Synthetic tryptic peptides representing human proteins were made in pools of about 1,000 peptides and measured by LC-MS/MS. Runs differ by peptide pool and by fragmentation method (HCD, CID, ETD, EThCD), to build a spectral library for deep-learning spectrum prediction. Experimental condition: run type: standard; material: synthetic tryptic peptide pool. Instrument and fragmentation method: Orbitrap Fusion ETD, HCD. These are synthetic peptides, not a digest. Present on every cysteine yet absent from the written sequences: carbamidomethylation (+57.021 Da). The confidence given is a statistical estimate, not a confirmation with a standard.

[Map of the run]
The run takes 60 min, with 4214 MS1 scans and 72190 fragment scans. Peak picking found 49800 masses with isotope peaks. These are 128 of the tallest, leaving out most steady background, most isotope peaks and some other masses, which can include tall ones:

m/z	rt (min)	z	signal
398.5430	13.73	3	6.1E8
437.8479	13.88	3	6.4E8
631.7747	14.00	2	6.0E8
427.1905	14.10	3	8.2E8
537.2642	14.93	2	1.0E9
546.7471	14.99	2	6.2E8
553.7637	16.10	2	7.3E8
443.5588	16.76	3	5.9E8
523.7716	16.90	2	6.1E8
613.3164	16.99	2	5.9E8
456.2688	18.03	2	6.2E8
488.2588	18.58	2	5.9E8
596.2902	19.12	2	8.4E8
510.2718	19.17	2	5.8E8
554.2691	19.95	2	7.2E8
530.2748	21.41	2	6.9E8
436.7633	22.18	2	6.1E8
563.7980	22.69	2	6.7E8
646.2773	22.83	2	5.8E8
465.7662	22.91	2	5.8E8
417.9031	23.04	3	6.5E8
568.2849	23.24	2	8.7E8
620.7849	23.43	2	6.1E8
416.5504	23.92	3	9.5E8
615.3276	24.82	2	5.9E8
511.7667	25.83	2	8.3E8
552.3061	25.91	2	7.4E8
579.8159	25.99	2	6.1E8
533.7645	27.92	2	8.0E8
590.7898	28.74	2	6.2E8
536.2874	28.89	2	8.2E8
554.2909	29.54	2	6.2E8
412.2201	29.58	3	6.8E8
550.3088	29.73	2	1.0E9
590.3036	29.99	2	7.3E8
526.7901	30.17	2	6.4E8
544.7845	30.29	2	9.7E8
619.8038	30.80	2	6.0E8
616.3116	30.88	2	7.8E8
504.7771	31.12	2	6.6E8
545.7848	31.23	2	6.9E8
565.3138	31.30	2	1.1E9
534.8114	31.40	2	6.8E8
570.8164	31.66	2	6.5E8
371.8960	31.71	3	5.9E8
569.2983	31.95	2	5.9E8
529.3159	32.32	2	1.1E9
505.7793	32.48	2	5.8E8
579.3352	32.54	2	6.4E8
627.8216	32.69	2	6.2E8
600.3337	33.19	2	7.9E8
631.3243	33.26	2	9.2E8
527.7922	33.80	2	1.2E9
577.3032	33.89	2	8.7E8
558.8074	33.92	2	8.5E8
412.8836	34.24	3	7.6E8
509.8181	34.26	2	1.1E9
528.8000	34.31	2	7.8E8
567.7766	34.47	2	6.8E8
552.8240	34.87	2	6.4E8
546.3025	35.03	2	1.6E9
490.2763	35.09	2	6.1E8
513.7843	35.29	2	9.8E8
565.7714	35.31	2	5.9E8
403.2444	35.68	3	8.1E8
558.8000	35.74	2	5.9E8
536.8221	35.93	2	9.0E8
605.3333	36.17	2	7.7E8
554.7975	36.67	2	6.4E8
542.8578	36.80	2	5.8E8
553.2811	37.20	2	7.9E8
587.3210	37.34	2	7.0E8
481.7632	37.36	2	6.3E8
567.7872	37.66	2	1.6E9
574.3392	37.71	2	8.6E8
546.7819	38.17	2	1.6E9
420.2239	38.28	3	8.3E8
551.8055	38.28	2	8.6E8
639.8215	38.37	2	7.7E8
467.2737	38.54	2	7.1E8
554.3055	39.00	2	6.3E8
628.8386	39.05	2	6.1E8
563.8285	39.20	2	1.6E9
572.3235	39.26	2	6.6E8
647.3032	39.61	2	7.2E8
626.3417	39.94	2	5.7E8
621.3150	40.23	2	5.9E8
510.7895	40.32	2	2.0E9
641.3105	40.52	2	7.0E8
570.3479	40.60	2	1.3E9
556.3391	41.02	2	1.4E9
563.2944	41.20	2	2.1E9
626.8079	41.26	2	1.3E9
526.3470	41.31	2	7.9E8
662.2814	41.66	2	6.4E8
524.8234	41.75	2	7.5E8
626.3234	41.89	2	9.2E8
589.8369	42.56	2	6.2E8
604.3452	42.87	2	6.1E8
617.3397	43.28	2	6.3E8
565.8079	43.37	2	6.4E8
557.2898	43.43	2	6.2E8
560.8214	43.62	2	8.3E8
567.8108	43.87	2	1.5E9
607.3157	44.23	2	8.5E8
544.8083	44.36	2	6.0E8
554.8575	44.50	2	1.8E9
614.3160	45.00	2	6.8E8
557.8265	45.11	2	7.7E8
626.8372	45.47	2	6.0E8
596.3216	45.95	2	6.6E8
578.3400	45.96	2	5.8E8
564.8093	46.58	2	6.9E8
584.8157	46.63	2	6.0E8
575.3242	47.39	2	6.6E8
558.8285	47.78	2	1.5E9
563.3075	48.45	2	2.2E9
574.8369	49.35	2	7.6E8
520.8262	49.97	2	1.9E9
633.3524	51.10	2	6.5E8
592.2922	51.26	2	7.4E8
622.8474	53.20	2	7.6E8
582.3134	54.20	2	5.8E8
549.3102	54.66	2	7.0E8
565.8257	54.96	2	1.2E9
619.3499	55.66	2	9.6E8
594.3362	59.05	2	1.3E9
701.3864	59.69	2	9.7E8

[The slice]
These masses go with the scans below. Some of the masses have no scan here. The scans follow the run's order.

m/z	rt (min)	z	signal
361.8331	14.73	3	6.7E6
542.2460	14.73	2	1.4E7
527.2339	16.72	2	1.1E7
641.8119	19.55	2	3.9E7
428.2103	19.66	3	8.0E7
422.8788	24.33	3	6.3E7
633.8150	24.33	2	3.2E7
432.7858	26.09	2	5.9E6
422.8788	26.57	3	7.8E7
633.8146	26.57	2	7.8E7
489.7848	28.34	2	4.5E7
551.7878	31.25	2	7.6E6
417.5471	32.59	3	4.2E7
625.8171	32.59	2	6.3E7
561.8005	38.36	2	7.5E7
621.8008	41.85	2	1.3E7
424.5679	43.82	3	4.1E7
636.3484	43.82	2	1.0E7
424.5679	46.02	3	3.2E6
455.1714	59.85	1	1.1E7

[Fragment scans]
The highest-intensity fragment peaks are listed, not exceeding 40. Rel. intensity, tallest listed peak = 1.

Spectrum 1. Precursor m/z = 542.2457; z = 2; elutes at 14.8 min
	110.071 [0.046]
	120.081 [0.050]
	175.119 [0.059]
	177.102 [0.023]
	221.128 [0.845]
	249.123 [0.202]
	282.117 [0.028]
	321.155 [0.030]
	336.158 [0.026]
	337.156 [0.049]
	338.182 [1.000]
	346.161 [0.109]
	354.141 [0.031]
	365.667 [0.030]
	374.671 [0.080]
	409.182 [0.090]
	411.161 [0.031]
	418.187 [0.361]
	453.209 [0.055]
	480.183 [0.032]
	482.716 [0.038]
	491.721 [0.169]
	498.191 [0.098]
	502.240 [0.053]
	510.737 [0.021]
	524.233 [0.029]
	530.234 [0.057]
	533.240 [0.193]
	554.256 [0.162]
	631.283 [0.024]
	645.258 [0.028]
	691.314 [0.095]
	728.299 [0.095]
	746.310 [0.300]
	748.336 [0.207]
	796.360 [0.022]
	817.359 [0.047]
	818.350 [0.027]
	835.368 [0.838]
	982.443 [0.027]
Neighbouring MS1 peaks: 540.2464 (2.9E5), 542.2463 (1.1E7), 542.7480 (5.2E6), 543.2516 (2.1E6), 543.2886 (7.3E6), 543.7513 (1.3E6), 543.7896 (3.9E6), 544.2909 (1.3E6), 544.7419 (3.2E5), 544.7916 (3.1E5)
Candidate sequences: {"TFSGHTDYR": "99%"}
Fragment ions: y1 at 175.12, y2 at 338.18, y3 at 453.21, y4 at 554.26, y5 at 691.31, y5++ at 346.16, y6 at 748.34, y6++ at 374.67, y7 at 835.37, y7++ at 418.19, y8 at 982.44, y8++ at 491.72, b2 at 249.12, b3 at 336.16, b5 at 530.23, b6 at 631.28, b7 at 746.31, y2-NH3 at 321.16, y5-H2O++ at 337.16, y6-H2O++ at 365.67, y7-H2O at 817.36, y7-H2O++ at 409.18, y8-H2O++ at 482.72, b7-H2O at 728.30, a2 at 221.13, a5 at 502.24, parent-H2O++ at 533.24, int. SGH at 282.12, int. HTD at 354.14, int. GHTD at 411.16, immonium H at 110.07, immonium F at 120.08, y7-H2O iso1 at 818.35

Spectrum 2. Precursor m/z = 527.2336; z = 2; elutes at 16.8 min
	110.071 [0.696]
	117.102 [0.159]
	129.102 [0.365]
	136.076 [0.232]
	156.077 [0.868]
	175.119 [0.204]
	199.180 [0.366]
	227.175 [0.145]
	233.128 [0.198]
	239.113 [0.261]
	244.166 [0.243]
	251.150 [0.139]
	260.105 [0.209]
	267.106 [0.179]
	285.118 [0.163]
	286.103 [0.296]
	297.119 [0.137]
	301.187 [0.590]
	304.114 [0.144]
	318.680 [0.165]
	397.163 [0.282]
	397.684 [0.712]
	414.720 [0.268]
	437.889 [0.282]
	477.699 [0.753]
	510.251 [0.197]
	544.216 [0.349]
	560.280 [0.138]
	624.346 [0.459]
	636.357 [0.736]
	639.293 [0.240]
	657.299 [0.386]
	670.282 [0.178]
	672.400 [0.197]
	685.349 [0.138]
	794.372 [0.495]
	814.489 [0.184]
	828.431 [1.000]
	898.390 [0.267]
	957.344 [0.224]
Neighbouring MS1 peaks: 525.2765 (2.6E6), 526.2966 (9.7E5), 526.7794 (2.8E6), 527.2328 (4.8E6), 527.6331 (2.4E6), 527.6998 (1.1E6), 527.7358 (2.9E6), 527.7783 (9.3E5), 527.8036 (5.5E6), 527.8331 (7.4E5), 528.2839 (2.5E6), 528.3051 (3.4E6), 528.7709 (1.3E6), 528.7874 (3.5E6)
Candidate sequences: {"VCHLCVEH": "99%"}
Fragment ions: y1 at 156.08, y2 at 285.12, y4 at 544.22, y5 at 657.30, y6 at 794.37, y6++ at 397.68, y7++ at 477.70, b2 at 260.11, b3 at 397.16, b4 at 510.25, b5 at 670.28, b7 at 898.39, y2-H2O at 267.11, y5-H2O at 639.29, int. HL at 251.15, immonium H at 110.07

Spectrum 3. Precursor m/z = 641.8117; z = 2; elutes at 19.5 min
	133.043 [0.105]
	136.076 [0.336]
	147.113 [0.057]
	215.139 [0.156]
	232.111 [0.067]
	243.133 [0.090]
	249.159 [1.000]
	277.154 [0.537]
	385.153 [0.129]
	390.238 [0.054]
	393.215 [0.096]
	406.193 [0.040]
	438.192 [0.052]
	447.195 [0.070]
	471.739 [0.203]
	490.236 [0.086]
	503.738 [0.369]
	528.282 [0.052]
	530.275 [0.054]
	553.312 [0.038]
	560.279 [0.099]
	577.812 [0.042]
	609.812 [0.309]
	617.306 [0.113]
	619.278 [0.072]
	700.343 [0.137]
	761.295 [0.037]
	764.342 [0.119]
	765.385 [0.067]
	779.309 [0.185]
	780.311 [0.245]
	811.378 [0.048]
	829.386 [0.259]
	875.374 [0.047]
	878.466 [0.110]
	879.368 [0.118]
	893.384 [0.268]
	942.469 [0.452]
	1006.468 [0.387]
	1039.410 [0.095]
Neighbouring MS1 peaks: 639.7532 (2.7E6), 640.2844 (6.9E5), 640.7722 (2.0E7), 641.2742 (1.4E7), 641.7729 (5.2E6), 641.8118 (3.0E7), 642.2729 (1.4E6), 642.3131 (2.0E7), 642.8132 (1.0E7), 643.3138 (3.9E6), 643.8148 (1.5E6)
Candidate sequences: {"YIIEM(ox)SHM(ox)VK": "99%"}
Fragment ions: y1 at 147.11, y3 at 393.22, y4 at 530.28, y5 at 617.31, y6 at 764.34, y7 at 893.38, y7++ at 447.20, y8 at 1006.47, y8++ at 503.74, y9++ at 560.28, b2 at 277.15, b3 at 390.24, y5-CH4SO at 553.31, y6-CH4SO at 700.34, y7-CH4SO at 829.39, y7-H2O at 875.37, y7-H2O++ at 438.19, y8-CH4SO at 942.47, y8-CH4SO++ at 471.74, y9-CH4SO++ at 528.28, a2 at 249.16, parent-CH4SO++ at 609.81, int. IE-CO at 215.14, int. IE at 243.13, immonium Y at 136.08

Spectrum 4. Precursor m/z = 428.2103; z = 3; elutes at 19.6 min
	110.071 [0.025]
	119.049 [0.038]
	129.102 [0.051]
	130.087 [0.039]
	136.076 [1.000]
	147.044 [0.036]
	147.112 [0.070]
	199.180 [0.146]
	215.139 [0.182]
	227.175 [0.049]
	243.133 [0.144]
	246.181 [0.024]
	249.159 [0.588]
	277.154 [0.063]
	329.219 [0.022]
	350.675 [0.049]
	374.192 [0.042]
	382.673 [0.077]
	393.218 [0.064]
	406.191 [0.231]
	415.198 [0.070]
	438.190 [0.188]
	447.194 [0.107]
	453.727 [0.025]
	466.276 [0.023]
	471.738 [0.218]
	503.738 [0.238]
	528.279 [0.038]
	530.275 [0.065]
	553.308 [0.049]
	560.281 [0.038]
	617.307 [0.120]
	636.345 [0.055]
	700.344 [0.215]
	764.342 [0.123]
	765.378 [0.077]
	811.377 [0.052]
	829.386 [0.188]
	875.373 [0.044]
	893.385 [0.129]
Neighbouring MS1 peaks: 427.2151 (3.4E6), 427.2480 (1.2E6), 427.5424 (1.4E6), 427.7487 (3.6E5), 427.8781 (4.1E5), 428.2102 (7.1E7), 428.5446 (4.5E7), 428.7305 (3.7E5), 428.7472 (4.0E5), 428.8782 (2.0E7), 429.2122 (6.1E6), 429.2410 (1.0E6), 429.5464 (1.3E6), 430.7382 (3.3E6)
The same neutral mass as scan 3, in a different charge state and at about the same time. Recurring here: scan 3's y3, y4, y5, y6, y7, y7++, y8++ and y9++.
Candidate sequences: {"YIIEM(ox)SHM(ox)VK": "99%"}
Fragment ions: y1 at 147.11, y2 at 246.18, y3 at 393.22, y4 at 530.28, y5 at 617.31, y6 at 764.34, y6++ at 382.67, y7 at 893.39, y7++ at 447.19, y8++ at 503.74, y9++ at 560.28, b2 at 277.15, y1-H2O at 129.10, y1-NH3 at 130.09, y3-CH4SO at 329.22, y4-CH4SO at 466.28, y5-CH4SO at 553.31, y6-CH4SO at 700.34, y6-CH4SO++ at 350.68, y7-CH4SO at 829.39, y7-H2O at 875.37, y7-CH4SO++ at 415.20, y7-H2O++ at 438.19, y8-CH4SO++ at 471.74, y9-CH4SO++ at 528.28, a2 at 249.16, int. II-CO at 199.18, int. IE-CO at 215.14, int. II at 227.18, int. IE at 243.13, immonium H at 110.07, immonium Y at 136.08

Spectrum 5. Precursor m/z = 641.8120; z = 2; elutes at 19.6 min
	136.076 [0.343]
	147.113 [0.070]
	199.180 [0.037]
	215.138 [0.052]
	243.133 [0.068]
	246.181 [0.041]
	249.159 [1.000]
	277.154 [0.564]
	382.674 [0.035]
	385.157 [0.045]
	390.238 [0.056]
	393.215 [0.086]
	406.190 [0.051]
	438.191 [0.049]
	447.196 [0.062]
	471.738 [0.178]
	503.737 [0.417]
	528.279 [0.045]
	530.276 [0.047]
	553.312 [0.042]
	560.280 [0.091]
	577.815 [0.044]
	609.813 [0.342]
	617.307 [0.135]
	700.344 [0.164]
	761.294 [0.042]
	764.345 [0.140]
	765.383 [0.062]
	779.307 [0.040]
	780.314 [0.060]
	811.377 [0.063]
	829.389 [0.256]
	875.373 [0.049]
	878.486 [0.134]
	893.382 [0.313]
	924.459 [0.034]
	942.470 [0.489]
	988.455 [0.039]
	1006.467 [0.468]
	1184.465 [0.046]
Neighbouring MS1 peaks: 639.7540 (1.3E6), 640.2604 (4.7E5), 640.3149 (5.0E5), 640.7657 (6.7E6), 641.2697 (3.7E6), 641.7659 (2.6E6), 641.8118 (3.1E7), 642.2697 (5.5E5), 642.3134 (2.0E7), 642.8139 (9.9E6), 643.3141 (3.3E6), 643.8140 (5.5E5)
Same neutral mass as scan 4, at another charge and at about the same time. Recurring here: scan 4's y4, y5, y6, y6++, y7, y7++, y8++ and y9++.
Candidate sequences: {"YIIEM(ox)SHM(ox)VK": "99%"}
Fragment ions: y1 at 147.11, y2 at 246.18, y3 at 393.22, y4 at 530.28, y5 at 617.31, y6 at 764.35, y6++ at 382.67, y7 at 893.38, y7++ at 447.20, y8 at 1006.47, y8++ at 503.74, y9++ at 560.28, b2 at 277.15, b3 at 390.24, y5-CH4SO at 553.31, y6-CH4SO at 700.34, y7-CH4SO at 829.39, y7-H2O at 875.37, y7-H2O++ at 438.19, y8-CH4SO at 942.47, y8-H2O at 988.46, y8-CH4SO++ at 471.74, y9-CH4SO++ at 528.28, a2 at 249.16, parent-CH4SO++ at 609.81, int. IE-CO at 215.14, int. IE at 243.13, immonium Y at 136.08

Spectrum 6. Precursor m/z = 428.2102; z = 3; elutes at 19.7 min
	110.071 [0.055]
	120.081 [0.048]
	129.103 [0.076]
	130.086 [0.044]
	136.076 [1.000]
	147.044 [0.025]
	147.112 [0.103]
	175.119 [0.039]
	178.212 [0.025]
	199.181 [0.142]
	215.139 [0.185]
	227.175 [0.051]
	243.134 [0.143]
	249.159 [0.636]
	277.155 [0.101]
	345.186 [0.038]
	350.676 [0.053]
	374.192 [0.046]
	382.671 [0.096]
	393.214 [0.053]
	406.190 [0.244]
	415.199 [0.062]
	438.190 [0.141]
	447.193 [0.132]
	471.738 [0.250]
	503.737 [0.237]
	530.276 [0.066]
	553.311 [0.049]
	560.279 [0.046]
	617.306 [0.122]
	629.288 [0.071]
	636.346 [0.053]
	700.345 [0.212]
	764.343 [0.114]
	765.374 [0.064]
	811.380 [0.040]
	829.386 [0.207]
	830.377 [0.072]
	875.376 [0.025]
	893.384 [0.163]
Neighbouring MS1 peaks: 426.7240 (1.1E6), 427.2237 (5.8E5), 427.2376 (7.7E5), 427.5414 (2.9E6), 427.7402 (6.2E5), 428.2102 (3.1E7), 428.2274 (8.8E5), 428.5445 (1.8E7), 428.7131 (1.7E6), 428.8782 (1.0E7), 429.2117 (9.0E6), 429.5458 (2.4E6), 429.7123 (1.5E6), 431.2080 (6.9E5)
The same neutral mass as scan 3, in a different charge state and at about the same time. Recurring here: that scan's y3, y4, y5, y6, y7, y7++, y8++ and y9++.
Candidate sequences: {"YIIEM(ox)SHM(ox)VK": "99%"}
Fragment ions: y1 at 147.11, y3 at 393.21, y4 at 530.28, y5 at 617.31, y6 at 764.34, y6++ at 382.67, y7 at 893.38, y7++ at 447.19, y8++ at 503.74, y9++ at 560.28, b2 at 277.16, y1-H2O at 129.10, y1-NH3 at 130.09, y5-CH4SO at 553.31, y6-CH4SO at 700.35, y6-CH4SO++ at 350.68, y7-CH4SO at 829.39, y7-H2O at 875.38, y7-CH4SO++ at 415.20, y7-H2O++ at 438.19, y8-CH4SO++ at 471.74, a2 at 249.16, int. II-CO at 199.18, int. IE-CO at 215.14, int. II at 227.18, int. IE at 243.13, immonium H at 110.07, immonium Y at 136.08, y7-CH4SO iso1 at 830.38

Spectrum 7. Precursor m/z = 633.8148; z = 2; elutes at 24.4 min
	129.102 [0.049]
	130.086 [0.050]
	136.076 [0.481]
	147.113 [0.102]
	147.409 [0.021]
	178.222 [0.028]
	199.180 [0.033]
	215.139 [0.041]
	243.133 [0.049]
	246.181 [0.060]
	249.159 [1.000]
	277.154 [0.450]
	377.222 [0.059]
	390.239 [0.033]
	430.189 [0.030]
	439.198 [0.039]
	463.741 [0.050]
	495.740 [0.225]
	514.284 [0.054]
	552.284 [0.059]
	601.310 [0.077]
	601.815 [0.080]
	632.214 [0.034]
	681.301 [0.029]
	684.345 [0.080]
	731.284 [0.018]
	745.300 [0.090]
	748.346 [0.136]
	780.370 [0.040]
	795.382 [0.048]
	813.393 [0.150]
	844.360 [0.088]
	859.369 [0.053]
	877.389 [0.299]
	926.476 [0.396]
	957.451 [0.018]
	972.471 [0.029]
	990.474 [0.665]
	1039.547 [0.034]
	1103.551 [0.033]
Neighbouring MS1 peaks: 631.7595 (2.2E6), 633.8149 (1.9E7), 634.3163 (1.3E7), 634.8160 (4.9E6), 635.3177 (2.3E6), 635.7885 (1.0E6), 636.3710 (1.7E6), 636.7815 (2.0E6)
Against scan 6, the neutral mass is about 15.99 Da lighter. The peaks in common include that scan's b2 and y1. Moved by the same mass: that scan's y3 to 377.22, y4 to 514.28, y5 to 601.31, y6 to 748.35, y7 to 877.39.
Candidate sequences: {"YIIEM(ox)SHMVK": "99%"}
Fragment ions: y1 at 147.11, y2 at 246.18, y3 at 377.22, y4 at 514.28, y5 at 601.31, y6 at 748.35, y7 at 877.39, y7++ at 439.20, y8 at 990.47, y8++ at 495.74, y9 at 1103.55, y9++ at 552.28, b2 at 277.15, b3 at 390.24, y1-H2O at 129.10, y1-NH3 at 130.09, y6-CH4SO at 684.35, y7-CH4SO at 813.39, y7-H2O++ at 430.19, y8-CH4SO at 926.48, y8-H2O at 972.47, y8-CH4SO++ at 463.74, y9-CH4SO at 1039.55, b8-CH4SO at 957.45, a2 at 249.16, parent-CH4SO++ at 601.82, int. IE-CO at 215.14, int. IE at 243.13, immonium Y at 136.08

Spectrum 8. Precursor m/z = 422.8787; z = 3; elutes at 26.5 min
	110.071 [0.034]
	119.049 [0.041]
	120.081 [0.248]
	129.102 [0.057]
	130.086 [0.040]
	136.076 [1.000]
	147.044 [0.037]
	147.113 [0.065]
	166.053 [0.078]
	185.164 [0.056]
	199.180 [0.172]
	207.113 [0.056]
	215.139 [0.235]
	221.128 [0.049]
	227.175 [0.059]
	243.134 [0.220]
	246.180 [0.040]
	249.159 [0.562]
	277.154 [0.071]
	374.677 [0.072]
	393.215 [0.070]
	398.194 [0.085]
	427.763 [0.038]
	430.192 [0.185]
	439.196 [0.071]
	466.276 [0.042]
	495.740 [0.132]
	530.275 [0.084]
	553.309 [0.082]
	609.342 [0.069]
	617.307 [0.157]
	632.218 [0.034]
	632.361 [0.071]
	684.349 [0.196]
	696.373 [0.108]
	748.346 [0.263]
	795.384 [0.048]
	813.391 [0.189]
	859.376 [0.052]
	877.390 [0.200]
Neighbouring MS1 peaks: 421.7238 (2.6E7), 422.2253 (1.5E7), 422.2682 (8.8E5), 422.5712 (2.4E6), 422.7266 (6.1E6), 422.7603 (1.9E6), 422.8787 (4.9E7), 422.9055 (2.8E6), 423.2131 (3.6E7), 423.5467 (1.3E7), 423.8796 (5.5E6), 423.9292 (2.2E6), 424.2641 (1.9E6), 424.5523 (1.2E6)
The same neutral mass as scan 7, in a different charge state, but 2 min later. A modification may sit on another residue here, which would move the fragments between the two sites. Recurring here: scan 7's b2, y1, y2, y6, y7, y7++ and y8++.
Candidate sequences: {"YIIEMSHM(ox)VK": "99%"}
Fragment ions: y1 at 147.11, y2 at 246.18, y3 at 393.22, y4 at 530.28, y5 at 617.31, y6 at 748.35, y6++ at 374.68, y7 at 877.39, y7++ at 439.20, y8++ at 495.74, b2 at 277.15, y1-H2O at 129.10, y1-NH3 at 130.09, y4-CH4SO at 466.28, y5-CH4SO at 553.31, y6-CH4SO at 684.35, y7-CH4SO at 813.39, y7-H2O at 859.38, y7-H2O++ at 430.19, a2 at 249.16, int. II-CO at 199.18, int. IE-CO at 215.14, int. II at 227.18, int. IE at 243.13, immonium H at 110.07, immonium Y at 136.08

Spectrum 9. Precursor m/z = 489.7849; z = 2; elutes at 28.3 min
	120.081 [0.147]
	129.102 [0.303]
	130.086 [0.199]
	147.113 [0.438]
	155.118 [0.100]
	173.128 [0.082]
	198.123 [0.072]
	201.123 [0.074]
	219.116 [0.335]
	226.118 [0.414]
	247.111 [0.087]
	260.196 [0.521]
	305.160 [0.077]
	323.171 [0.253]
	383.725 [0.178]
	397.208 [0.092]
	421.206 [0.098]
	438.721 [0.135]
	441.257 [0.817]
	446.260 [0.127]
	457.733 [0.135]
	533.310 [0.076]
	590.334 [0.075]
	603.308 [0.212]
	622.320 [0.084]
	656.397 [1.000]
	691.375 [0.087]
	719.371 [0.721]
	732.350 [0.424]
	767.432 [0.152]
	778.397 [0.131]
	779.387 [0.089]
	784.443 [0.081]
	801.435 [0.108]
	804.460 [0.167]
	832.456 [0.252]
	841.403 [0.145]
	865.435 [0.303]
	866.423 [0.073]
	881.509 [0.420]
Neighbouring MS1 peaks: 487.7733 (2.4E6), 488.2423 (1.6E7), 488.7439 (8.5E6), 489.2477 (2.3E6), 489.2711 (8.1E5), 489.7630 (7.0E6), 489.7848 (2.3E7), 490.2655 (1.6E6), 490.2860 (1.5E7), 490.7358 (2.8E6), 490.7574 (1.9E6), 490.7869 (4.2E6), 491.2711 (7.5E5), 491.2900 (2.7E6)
Candidate sequences: {"PPQPLGELK": "99%"}
Fragment ions: y1 at 147.11, y2 at 260.20, y4 at 446.26, y6 at 656.40, y8 at 881.51, y8++ at 441.26, b3 at 323.17, b5 at 533.31, b6 at 590.33, b7 at 719.37, b8 at 832.46, y1-H2O at 129.10, y1-NH3 at 130.09, y7-NH3 at 767.43, y7-H2O++ at 383.73, b3-H2O at 305.16, a7 at 691.38, a8 at 804.46, int. PQ-CO at 198.12, int. PQ at 226.12, int. PLGE at 397.21, int. PQPLGE at 622.32

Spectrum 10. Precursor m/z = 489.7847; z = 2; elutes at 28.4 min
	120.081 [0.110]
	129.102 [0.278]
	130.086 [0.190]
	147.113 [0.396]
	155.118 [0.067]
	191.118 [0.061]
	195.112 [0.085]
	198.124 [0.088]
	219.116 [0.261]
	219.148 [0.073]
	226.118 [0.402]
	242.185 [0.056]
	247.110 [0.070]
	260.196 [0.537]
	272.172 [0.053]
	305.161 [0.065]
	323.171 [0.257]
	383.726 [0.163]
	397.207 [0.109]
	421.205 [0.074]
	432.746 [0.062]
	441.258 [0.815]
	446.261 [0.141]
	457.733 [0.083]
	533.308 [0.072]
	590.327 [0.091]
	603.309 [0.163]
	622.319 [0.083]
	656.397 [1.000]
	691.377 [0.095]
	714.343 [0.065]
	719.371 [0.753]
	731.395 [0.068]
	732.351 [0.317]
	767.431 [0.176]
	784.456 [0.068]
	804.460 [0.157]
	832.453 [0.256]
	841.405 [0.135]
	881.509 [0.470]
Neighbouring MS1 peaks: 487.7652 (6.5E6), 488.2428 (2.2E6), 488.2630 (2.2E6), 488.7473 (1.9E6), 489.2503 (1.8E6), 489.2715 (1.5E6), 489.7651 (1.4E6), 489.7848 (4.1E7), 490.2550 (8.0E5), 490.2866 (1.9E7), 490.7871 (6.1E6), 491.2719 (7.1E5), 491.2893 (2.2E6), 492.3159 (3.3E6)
The same precursor as scan 9 and at about the same time. Shared peaks include that scan's b7, b8, y1, y2, y4, y6, y8 and y8++.
Candidate sequences: {"PPQPLGELK": "99%"}
Fragment ions: y1 at 147.11, y2 at 260.20, y4 at 446.26, y6 at 656.40, y7 at 784.46, y8 at 881.51, y8++ at 441.26, b2 at 195.11, b3 at 323.17, b5 at 533.31, b6 at 590.33, b7 at 719.37, b8 at 832.45, y1-H2O at 129.10, y1-NH3 at 130.09, y2-H2O at 242.19, y7-NH3 at 767.43, y7-H2O++ at 383.73, y8-NH3++ at 432.75, b3-H2O at 305.16, a7 at 691.38, a8 at 804.46, int. PQ-CO at 198.12, int. PQ at 226.12, int. PLGE at 397.21, int. PQPLGE at 622.32

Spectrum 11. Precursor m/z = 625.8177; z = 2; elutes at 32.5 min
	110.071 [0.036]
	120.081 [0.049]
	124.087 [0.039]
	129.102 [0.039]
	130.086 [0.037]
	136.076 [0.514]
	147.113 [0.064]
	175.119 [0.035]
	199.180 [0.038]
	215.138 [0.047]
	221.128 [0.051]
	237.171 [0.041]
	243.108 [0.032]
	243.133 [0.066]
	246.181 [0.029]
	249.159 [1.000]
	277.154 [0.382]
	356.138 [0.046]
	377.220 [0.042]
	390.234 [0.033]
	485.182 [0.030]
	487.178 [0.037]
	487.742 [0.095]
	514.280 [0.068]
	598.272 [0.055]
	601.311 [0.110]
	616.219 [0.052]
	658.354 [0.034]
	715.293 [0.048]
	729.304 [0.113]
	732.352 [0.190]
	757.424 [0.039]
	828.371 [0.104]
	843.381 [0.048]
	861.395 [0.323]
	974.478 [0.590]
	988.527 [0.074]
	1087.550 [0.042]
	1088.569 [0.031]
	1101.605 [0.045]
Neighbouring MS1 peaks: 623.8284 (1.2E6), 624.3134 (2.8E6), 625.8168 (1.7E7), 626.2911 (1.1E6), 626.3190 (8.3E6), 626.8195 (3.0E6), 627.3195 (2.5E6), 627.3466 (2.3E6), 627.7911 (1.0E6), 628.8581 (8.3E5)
Compared with scan 8, the neutral mass is about 15.99 Da lighter. The peaks in common include scan 8's b2, y1 and y2. Moved by the same mass: scan 8's y3 to 377.22, y4 to 514.28, y5 to 601.31, y6 to 732.35, y7 to 861.40.
Candidate sequences: {"YIIEMSHMVK": "99%"}
Fragment ions: y1 at 147.11, y2 at 246.18, y3 at 377.22, y4 at 514.28, y5 at 601.31, y6 at 732.35, y7 at 861.40, y8 at 974.48, y8++ at 487.74, b2 at 277.15, b3 at 390.23, y1-H2O at 129.10, y1-NH3 at 130.09, y7-H2O at 843.38, a2 at 249.16, int. IE-CO at 215.14, int. IE at 243.13, int. MSH at 356.14, int. EMSH at 485.18, int. MSHM at 487.18, immonium H at 110.07, immonium Y at 136.08

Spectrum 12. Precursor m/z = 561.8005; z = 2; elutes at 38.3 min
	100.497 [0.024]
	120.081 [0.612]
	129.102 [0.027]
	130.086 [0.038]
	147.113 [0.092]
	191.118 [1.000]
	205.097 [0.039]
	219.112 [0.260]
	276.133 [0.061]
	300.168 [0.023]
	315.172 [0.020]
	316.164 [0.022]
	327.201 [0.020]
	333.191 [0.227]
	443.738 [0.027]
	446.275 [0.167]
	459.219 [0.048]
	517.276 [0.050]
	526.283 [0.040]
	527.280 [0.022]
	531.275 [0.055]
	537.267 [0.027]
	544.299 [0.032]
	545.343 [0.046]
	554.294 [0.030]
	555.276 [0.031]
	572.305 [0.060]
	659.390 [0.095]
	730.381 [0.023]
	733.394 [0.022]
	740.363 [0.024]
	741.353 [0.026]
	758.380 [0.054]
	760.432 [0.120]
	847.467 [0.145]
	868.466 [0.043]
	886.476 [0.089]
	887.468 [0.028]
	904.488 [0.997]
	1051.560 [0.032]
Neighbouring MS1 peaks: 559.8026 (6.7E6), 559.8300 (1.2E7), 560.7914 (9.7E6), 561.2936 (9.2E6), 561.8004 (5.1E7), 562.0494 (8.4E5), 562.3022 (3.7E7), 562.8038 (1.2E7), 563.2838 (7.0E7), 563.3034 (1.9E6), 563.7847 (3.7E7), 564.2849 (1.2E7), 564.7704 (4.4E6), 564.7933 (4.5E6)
Candidate sequences: {"AFGSTNVLWK": "99%"}
Fragment ions: y1 at 147.11, y2 at 333.19, y3 at 446.28, y4 at 545.34, y5 at 659.39, y6 at 760.43, y7 at 847.47, y8 at 904.49, y9 at 1051.56, y9++ at 526.28, b2 at 219.11, b3 at 276.13, y1-H2O at 129.10, y1-NH3 at 130.09, y2-NH3 at 316.16, y8-H2O at 886.48, y8-NH3 at 887.47, y8-H2O++ at 443.74, y9-H2O++ at 517.28, a2 at 191.12, int. FG at 205.10, int. LW at 300.17, int. NVL at 327.20, immonium F at 120.08

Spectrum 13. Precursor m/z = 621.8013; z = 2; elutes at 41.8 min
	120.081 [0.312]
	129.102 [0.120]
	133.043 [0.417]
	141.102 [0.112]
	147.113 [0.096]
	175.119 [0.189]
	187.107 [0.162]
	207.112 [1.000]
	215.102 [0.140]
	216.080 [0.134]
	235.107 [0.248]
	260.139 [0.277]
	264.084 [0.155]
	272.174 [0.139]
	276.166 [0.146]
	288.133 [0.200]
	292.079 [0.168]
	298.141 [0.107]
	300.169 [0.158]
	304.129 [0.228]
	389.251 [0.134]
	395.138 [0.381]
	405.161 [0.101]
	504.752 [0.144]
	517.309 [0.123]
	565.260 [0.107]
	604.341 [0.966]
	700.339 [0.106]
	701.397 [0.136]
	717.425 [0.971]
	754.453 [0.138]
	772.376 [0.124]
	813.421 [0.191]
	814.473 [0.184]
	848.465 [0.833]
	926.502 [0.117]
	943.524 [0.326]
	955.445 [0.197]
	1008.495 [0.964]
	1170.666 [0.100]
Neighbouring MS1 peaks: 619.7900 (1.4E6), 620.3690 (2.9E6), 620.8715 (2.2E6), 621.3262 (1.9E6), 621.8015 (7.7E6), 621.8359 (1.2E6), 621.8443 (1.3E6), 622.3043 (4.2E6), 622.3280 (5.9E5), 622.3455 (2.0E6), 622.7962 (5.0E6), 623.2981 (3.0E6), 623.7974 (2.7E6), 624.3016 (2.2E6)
Candidate sequences: {"SFCMLSQLTR": "99%"}
Fragment ions: y1 at 175.12, y2 at 276.17, y3 at 389.25, y4 at 517.31, y5 at 604.34, y6 at 717.43, y7 at 848.47, y8 at 1008.50, y8++ at 504.75, b2 at 235.11, b3 at 395.14, a2 at 207.11, int. CM-CO at 264.08, int. CM at 292.08, int. CML at 405.16, immonium F at 120.08, immonium C(cam) at 133.04

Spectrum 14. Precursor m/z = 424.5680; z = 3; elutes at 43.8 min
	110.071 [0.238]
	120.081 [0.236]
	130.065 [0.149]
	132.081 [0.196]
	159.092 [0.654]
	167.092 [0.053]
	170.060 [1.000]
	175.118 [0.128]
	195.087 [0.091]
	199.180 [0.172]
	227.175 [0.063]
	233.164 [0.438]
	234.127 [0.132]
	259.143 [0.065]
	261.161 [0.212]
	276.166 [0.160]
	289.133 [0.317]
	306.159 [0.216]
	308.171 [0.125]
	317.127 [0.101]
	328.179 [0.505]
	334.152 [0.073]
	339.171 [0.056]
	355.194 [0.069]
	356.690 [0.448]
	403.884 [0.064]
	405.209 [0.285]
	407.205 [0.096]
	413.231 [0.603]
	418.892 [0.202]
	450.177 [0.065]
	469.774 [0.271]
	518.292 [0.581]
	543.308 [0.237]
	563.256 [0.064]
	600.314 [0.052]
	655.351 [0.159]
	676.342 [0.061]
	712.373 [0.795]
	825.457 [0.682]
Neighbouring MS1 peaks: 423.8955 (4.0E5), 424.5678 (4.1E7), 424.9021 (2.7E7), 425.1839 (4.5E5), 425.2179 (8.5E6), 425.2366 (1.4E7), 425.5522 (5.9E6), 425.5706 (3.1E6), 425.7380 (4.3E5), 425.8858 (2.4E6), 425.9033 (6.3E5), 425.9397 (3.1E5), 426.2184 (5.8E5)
Candidate sequences: {"WFILGHLETR": "99%"}
Fragment ions: y1 at 175.12, y2 at 276.17, y3 at 405.21, y4 at 518.29, y5 at 655.35, y5++ at 328.18, y6 at 712.37, y6++ at 356.69, y7 at 825.46, y7++ at 413.23, y8++ at 469.77, y9++ at 543.31, b2 at 334.15, y2-NH3 at 259.14, a2 at 306.16, parent-NH3+++ at 418.89, int. GH-CO at 167.09, int. GH at 195.09, int. IL-CO at 199.18, int. IL at 227.18, int. FI-CO at 233.16, int. FI at 261.16, int. LGH at 308.17, immonium H at 110.07, immonium F at 120.08, immonium W at 159.09

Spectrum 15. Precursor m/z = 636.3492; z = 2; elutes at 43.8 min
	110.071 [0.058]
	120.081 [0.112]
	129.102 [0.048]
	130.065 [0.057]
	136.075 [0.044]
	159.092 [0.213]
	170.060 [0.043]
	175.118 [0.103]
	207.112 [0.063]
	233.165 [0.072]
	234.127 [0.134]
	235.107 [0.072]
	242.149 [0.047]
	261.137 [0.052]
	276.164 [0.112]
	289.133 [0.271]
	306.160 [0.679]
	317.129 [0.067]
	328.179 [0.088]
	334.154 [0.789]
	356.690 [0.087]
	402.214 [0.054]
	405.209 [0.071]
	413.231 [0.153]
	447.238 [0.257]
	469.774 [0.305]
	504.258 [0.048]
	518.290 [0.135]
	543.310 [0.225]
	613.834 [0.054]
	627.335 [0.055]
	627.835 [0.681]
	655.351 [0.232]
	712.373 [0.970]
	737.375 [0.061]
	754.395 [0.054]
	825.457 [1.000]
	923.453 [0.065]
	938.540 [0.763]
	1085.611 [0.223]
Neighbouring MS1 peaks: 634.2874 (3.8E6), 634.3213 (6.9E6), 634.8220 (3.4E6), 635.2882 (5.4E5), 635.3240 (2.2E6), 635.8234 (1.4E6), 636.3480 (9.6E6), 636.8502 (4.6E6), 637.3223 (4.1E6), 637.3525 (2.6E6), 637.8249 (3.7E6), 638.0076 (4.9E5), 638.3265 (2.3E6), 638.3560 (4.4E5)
The same neutral mass as scan 14, at another charge and at about the same time. The peaks in common include scan 14's y5, y5++, y6, y6++, y7, y7++, y8++ and y9++.
Candidate sequences: {"WFILGHLETR": "99%"}
Fragment ions: y1 at 175.12, y2 at 276.16, y3 at 405.21, y4 at 518.29, y5 at 655.35, y5++ at 328.18, y6 at 712.37, y6++ at 356.69, y7 at 825.46, y7++ at 413.23, y8 at 938.54, y8++ at 469.77, y9 at 1085.61, y9++ at 543.31, b2 at 334.15, b3 at 447.24, b6 at 754.40, a2 at 306.16, parent-NH3++ at 627.84, immonium H at 110.07, immonium F at 120.08, immonium W at 159.09

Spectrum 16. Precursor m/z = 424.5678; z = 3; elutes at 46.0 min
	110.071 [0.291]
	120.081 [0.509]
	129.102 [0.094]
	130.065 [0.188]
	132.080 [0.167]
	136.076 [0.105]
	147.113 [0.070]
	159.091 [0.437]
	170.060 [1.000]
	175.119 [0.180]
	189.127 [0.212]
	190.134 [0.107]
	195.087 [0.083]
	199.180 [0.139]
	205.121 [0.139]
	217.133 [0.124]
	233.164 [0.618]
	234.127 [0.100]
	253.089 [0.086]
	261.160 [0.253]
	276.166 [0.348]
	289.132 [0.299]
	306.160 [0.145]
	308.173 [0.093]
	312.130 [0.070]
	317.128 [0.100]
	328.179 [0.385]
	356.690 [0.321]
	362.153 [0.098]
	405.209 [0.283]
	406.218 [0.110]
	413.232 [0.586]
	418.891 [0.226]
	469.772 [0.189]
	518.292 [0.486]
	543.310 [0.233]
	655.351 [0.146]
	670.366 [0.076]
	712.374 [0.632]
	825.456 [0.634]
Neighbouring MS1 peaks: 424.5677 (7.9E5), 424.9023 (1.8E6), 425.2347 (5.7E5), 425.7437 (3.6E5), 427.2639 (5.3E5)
Same precursor as scan 14, but 2 min later. Recurring here: scan 14's y5, y5++, y6, y6++, y7, y7++, y8++ and y9++.
Candidate sequences: {"WFILGHLETR": "99%"}
Fragment ions: y1 at 175.12, y2 at 276.17, y3 at 405.21, y4 at 518.29, y5 at 655.35, y5++ at 328.18, y6 at 712.37, y6++ at 356.69, y7 at 825.46, y7++ at 413.23, y8++ at 469.77, y9++ at 543.31, a2 at 306.16, parent-NH3+++ at 418.89, int. GH at 195.09, int. FI-CO at 233.16, int. FI at 261.16, int. LGH at 308.17, immonium H at 110.07, immonium F at 120.08, immonium W at 159.09, y3 iso1 at 406.22

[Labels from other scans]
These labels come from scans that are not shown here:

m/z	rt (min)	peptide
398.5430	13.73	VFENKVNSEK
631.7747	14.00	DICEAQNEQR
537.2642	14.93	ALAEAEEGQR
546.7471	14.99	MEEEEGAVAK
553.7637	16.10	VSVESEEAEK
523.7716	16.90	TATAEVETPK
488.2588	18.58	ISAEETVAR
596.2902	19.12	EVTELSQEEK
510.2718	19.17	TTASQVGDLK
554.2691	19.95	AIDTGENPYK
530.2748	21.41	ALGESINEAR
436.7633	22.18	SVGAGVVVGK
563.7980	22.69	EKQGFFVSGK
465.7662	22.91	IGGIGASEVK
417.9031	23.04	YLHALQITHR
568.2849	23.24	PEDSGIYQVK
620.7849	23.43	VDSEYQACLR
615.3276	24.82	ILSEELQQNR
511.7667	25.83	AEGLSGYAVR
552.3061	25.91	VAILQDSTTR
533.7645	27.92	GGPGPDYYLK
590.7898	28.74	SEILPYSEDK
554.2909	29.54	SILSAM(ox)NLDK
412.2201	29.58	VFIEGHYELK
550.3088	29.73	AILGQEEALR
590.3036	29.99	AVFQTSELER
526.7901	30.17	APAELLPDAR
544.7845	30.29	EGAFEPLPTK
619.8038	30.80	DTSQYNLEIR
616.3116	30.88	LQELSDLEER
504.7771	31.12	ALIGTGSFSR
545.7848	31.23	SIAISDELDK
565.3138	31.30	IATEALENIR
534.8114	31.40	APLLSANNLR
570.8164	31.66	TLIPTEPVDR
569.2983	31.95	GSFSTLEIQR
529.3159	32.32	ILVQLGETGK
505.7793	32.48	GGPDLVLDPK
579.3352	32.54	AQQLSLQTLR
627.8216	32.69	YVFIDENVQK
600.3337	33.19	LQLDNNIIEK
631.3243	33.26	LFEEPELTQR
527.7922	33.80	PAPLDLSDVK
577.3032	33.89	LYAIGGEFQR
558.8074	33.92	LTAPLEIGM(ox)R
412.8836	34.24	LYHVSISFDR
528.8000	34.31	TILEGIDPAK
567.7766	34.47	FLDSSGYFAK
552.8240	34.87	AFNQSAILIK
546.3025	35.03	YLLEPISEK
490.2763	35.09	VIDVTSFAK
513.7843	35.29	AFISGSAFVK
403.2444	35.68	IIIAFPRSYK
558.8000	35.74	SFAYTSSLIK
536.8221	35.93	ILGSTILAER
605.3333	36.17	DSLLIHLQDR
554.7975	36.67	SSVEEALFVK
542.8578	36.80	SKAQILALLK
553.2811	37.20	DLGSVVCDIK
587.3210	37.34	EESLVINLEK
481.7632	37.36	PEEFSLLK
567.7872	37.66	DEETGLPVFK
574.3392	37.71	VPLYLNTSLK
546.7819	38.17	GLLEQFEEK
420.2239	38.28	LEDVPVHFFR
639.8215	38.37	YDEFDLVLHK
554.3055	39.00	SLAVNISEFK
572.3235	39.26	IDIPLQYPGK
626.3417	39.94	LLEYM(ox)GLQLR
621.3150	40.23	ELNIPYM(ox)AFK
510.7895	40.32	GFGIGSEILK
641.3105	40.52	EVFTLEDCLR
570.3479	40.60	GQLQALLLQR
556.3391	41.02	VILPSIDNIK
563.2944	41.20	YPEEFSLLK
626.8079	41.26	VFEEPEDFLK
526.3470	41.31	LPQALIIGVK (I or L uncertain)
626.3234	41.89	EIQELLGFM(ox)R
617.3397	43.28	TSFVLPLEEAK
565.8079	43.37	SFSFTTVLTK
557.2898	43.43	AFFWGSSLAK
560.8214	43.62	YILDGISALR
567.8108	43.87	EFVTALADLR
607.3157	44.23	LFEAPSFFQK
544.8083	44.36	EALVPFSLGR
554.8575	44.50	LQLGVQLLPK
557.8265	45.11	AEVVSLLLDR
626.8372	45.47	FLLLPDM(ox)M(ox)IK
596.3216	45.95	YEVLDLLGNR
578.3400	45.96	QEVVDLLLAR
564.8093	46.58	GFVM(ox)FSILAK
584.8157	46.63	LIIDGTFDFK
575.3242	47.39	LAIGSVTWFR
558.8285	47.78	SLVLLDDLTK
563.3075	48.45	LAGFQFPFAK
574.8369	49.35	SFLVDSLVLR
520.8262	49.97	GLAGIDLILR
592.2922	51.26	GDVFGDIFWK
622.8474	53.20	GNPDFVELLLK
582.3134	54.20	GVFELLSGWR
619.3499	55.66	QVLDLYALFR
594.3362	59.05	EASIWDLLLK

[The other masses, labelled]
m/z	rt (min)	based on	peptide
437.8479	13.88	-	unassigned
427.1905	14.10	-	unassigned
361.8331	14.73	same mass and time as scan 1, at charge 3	TFSGHTDYR
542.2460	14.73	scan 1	TFSGHTDYR
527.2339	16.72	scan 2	VCHLCVEH
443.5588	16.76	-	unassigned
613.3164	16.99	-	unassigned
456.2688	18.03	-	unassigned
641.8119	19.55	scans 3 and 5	YIIEM(ox)SHM(ox)VK
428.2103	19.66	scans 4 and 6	YIIEM(ox)SHM(ox)VK
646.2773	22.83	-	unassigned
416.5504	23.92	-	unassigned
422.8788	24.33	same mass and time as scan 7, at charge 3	YIIEM(ox)SHMVK
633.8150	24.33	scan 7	YIIEM(ox)SHMVK
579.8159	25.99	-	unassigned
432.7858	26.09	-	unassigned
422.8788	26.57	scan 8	YIIEMSHM(ox)VK
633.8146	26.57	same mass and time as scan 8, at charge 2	YIIEMSHM(ox)VK
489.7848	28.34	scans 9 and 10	PPQPLGELK
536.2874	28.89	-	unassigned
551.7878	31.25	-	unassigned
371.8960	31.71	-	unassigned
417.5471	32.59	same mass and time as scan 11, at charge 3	YIIEMSHMVK
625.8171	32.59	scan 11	YIIEMSHMVK
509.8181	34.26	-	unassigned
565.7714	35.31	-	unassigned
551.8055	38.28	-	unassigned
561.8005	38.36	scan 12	AFGSTNVLWK
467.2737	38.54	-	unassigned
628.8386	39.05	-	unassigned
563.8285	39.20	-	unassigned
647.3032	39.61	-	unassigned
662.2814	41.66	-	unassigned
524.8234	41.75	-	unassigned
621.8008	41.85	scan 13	SFCMLSQLTR
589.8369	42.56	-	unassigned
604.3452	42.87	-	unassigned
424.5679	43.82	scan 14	WFILGHLETR
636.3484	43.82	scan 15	WFILGHLETR
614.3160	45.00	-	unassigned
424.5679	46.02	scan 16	WFILGHLETR
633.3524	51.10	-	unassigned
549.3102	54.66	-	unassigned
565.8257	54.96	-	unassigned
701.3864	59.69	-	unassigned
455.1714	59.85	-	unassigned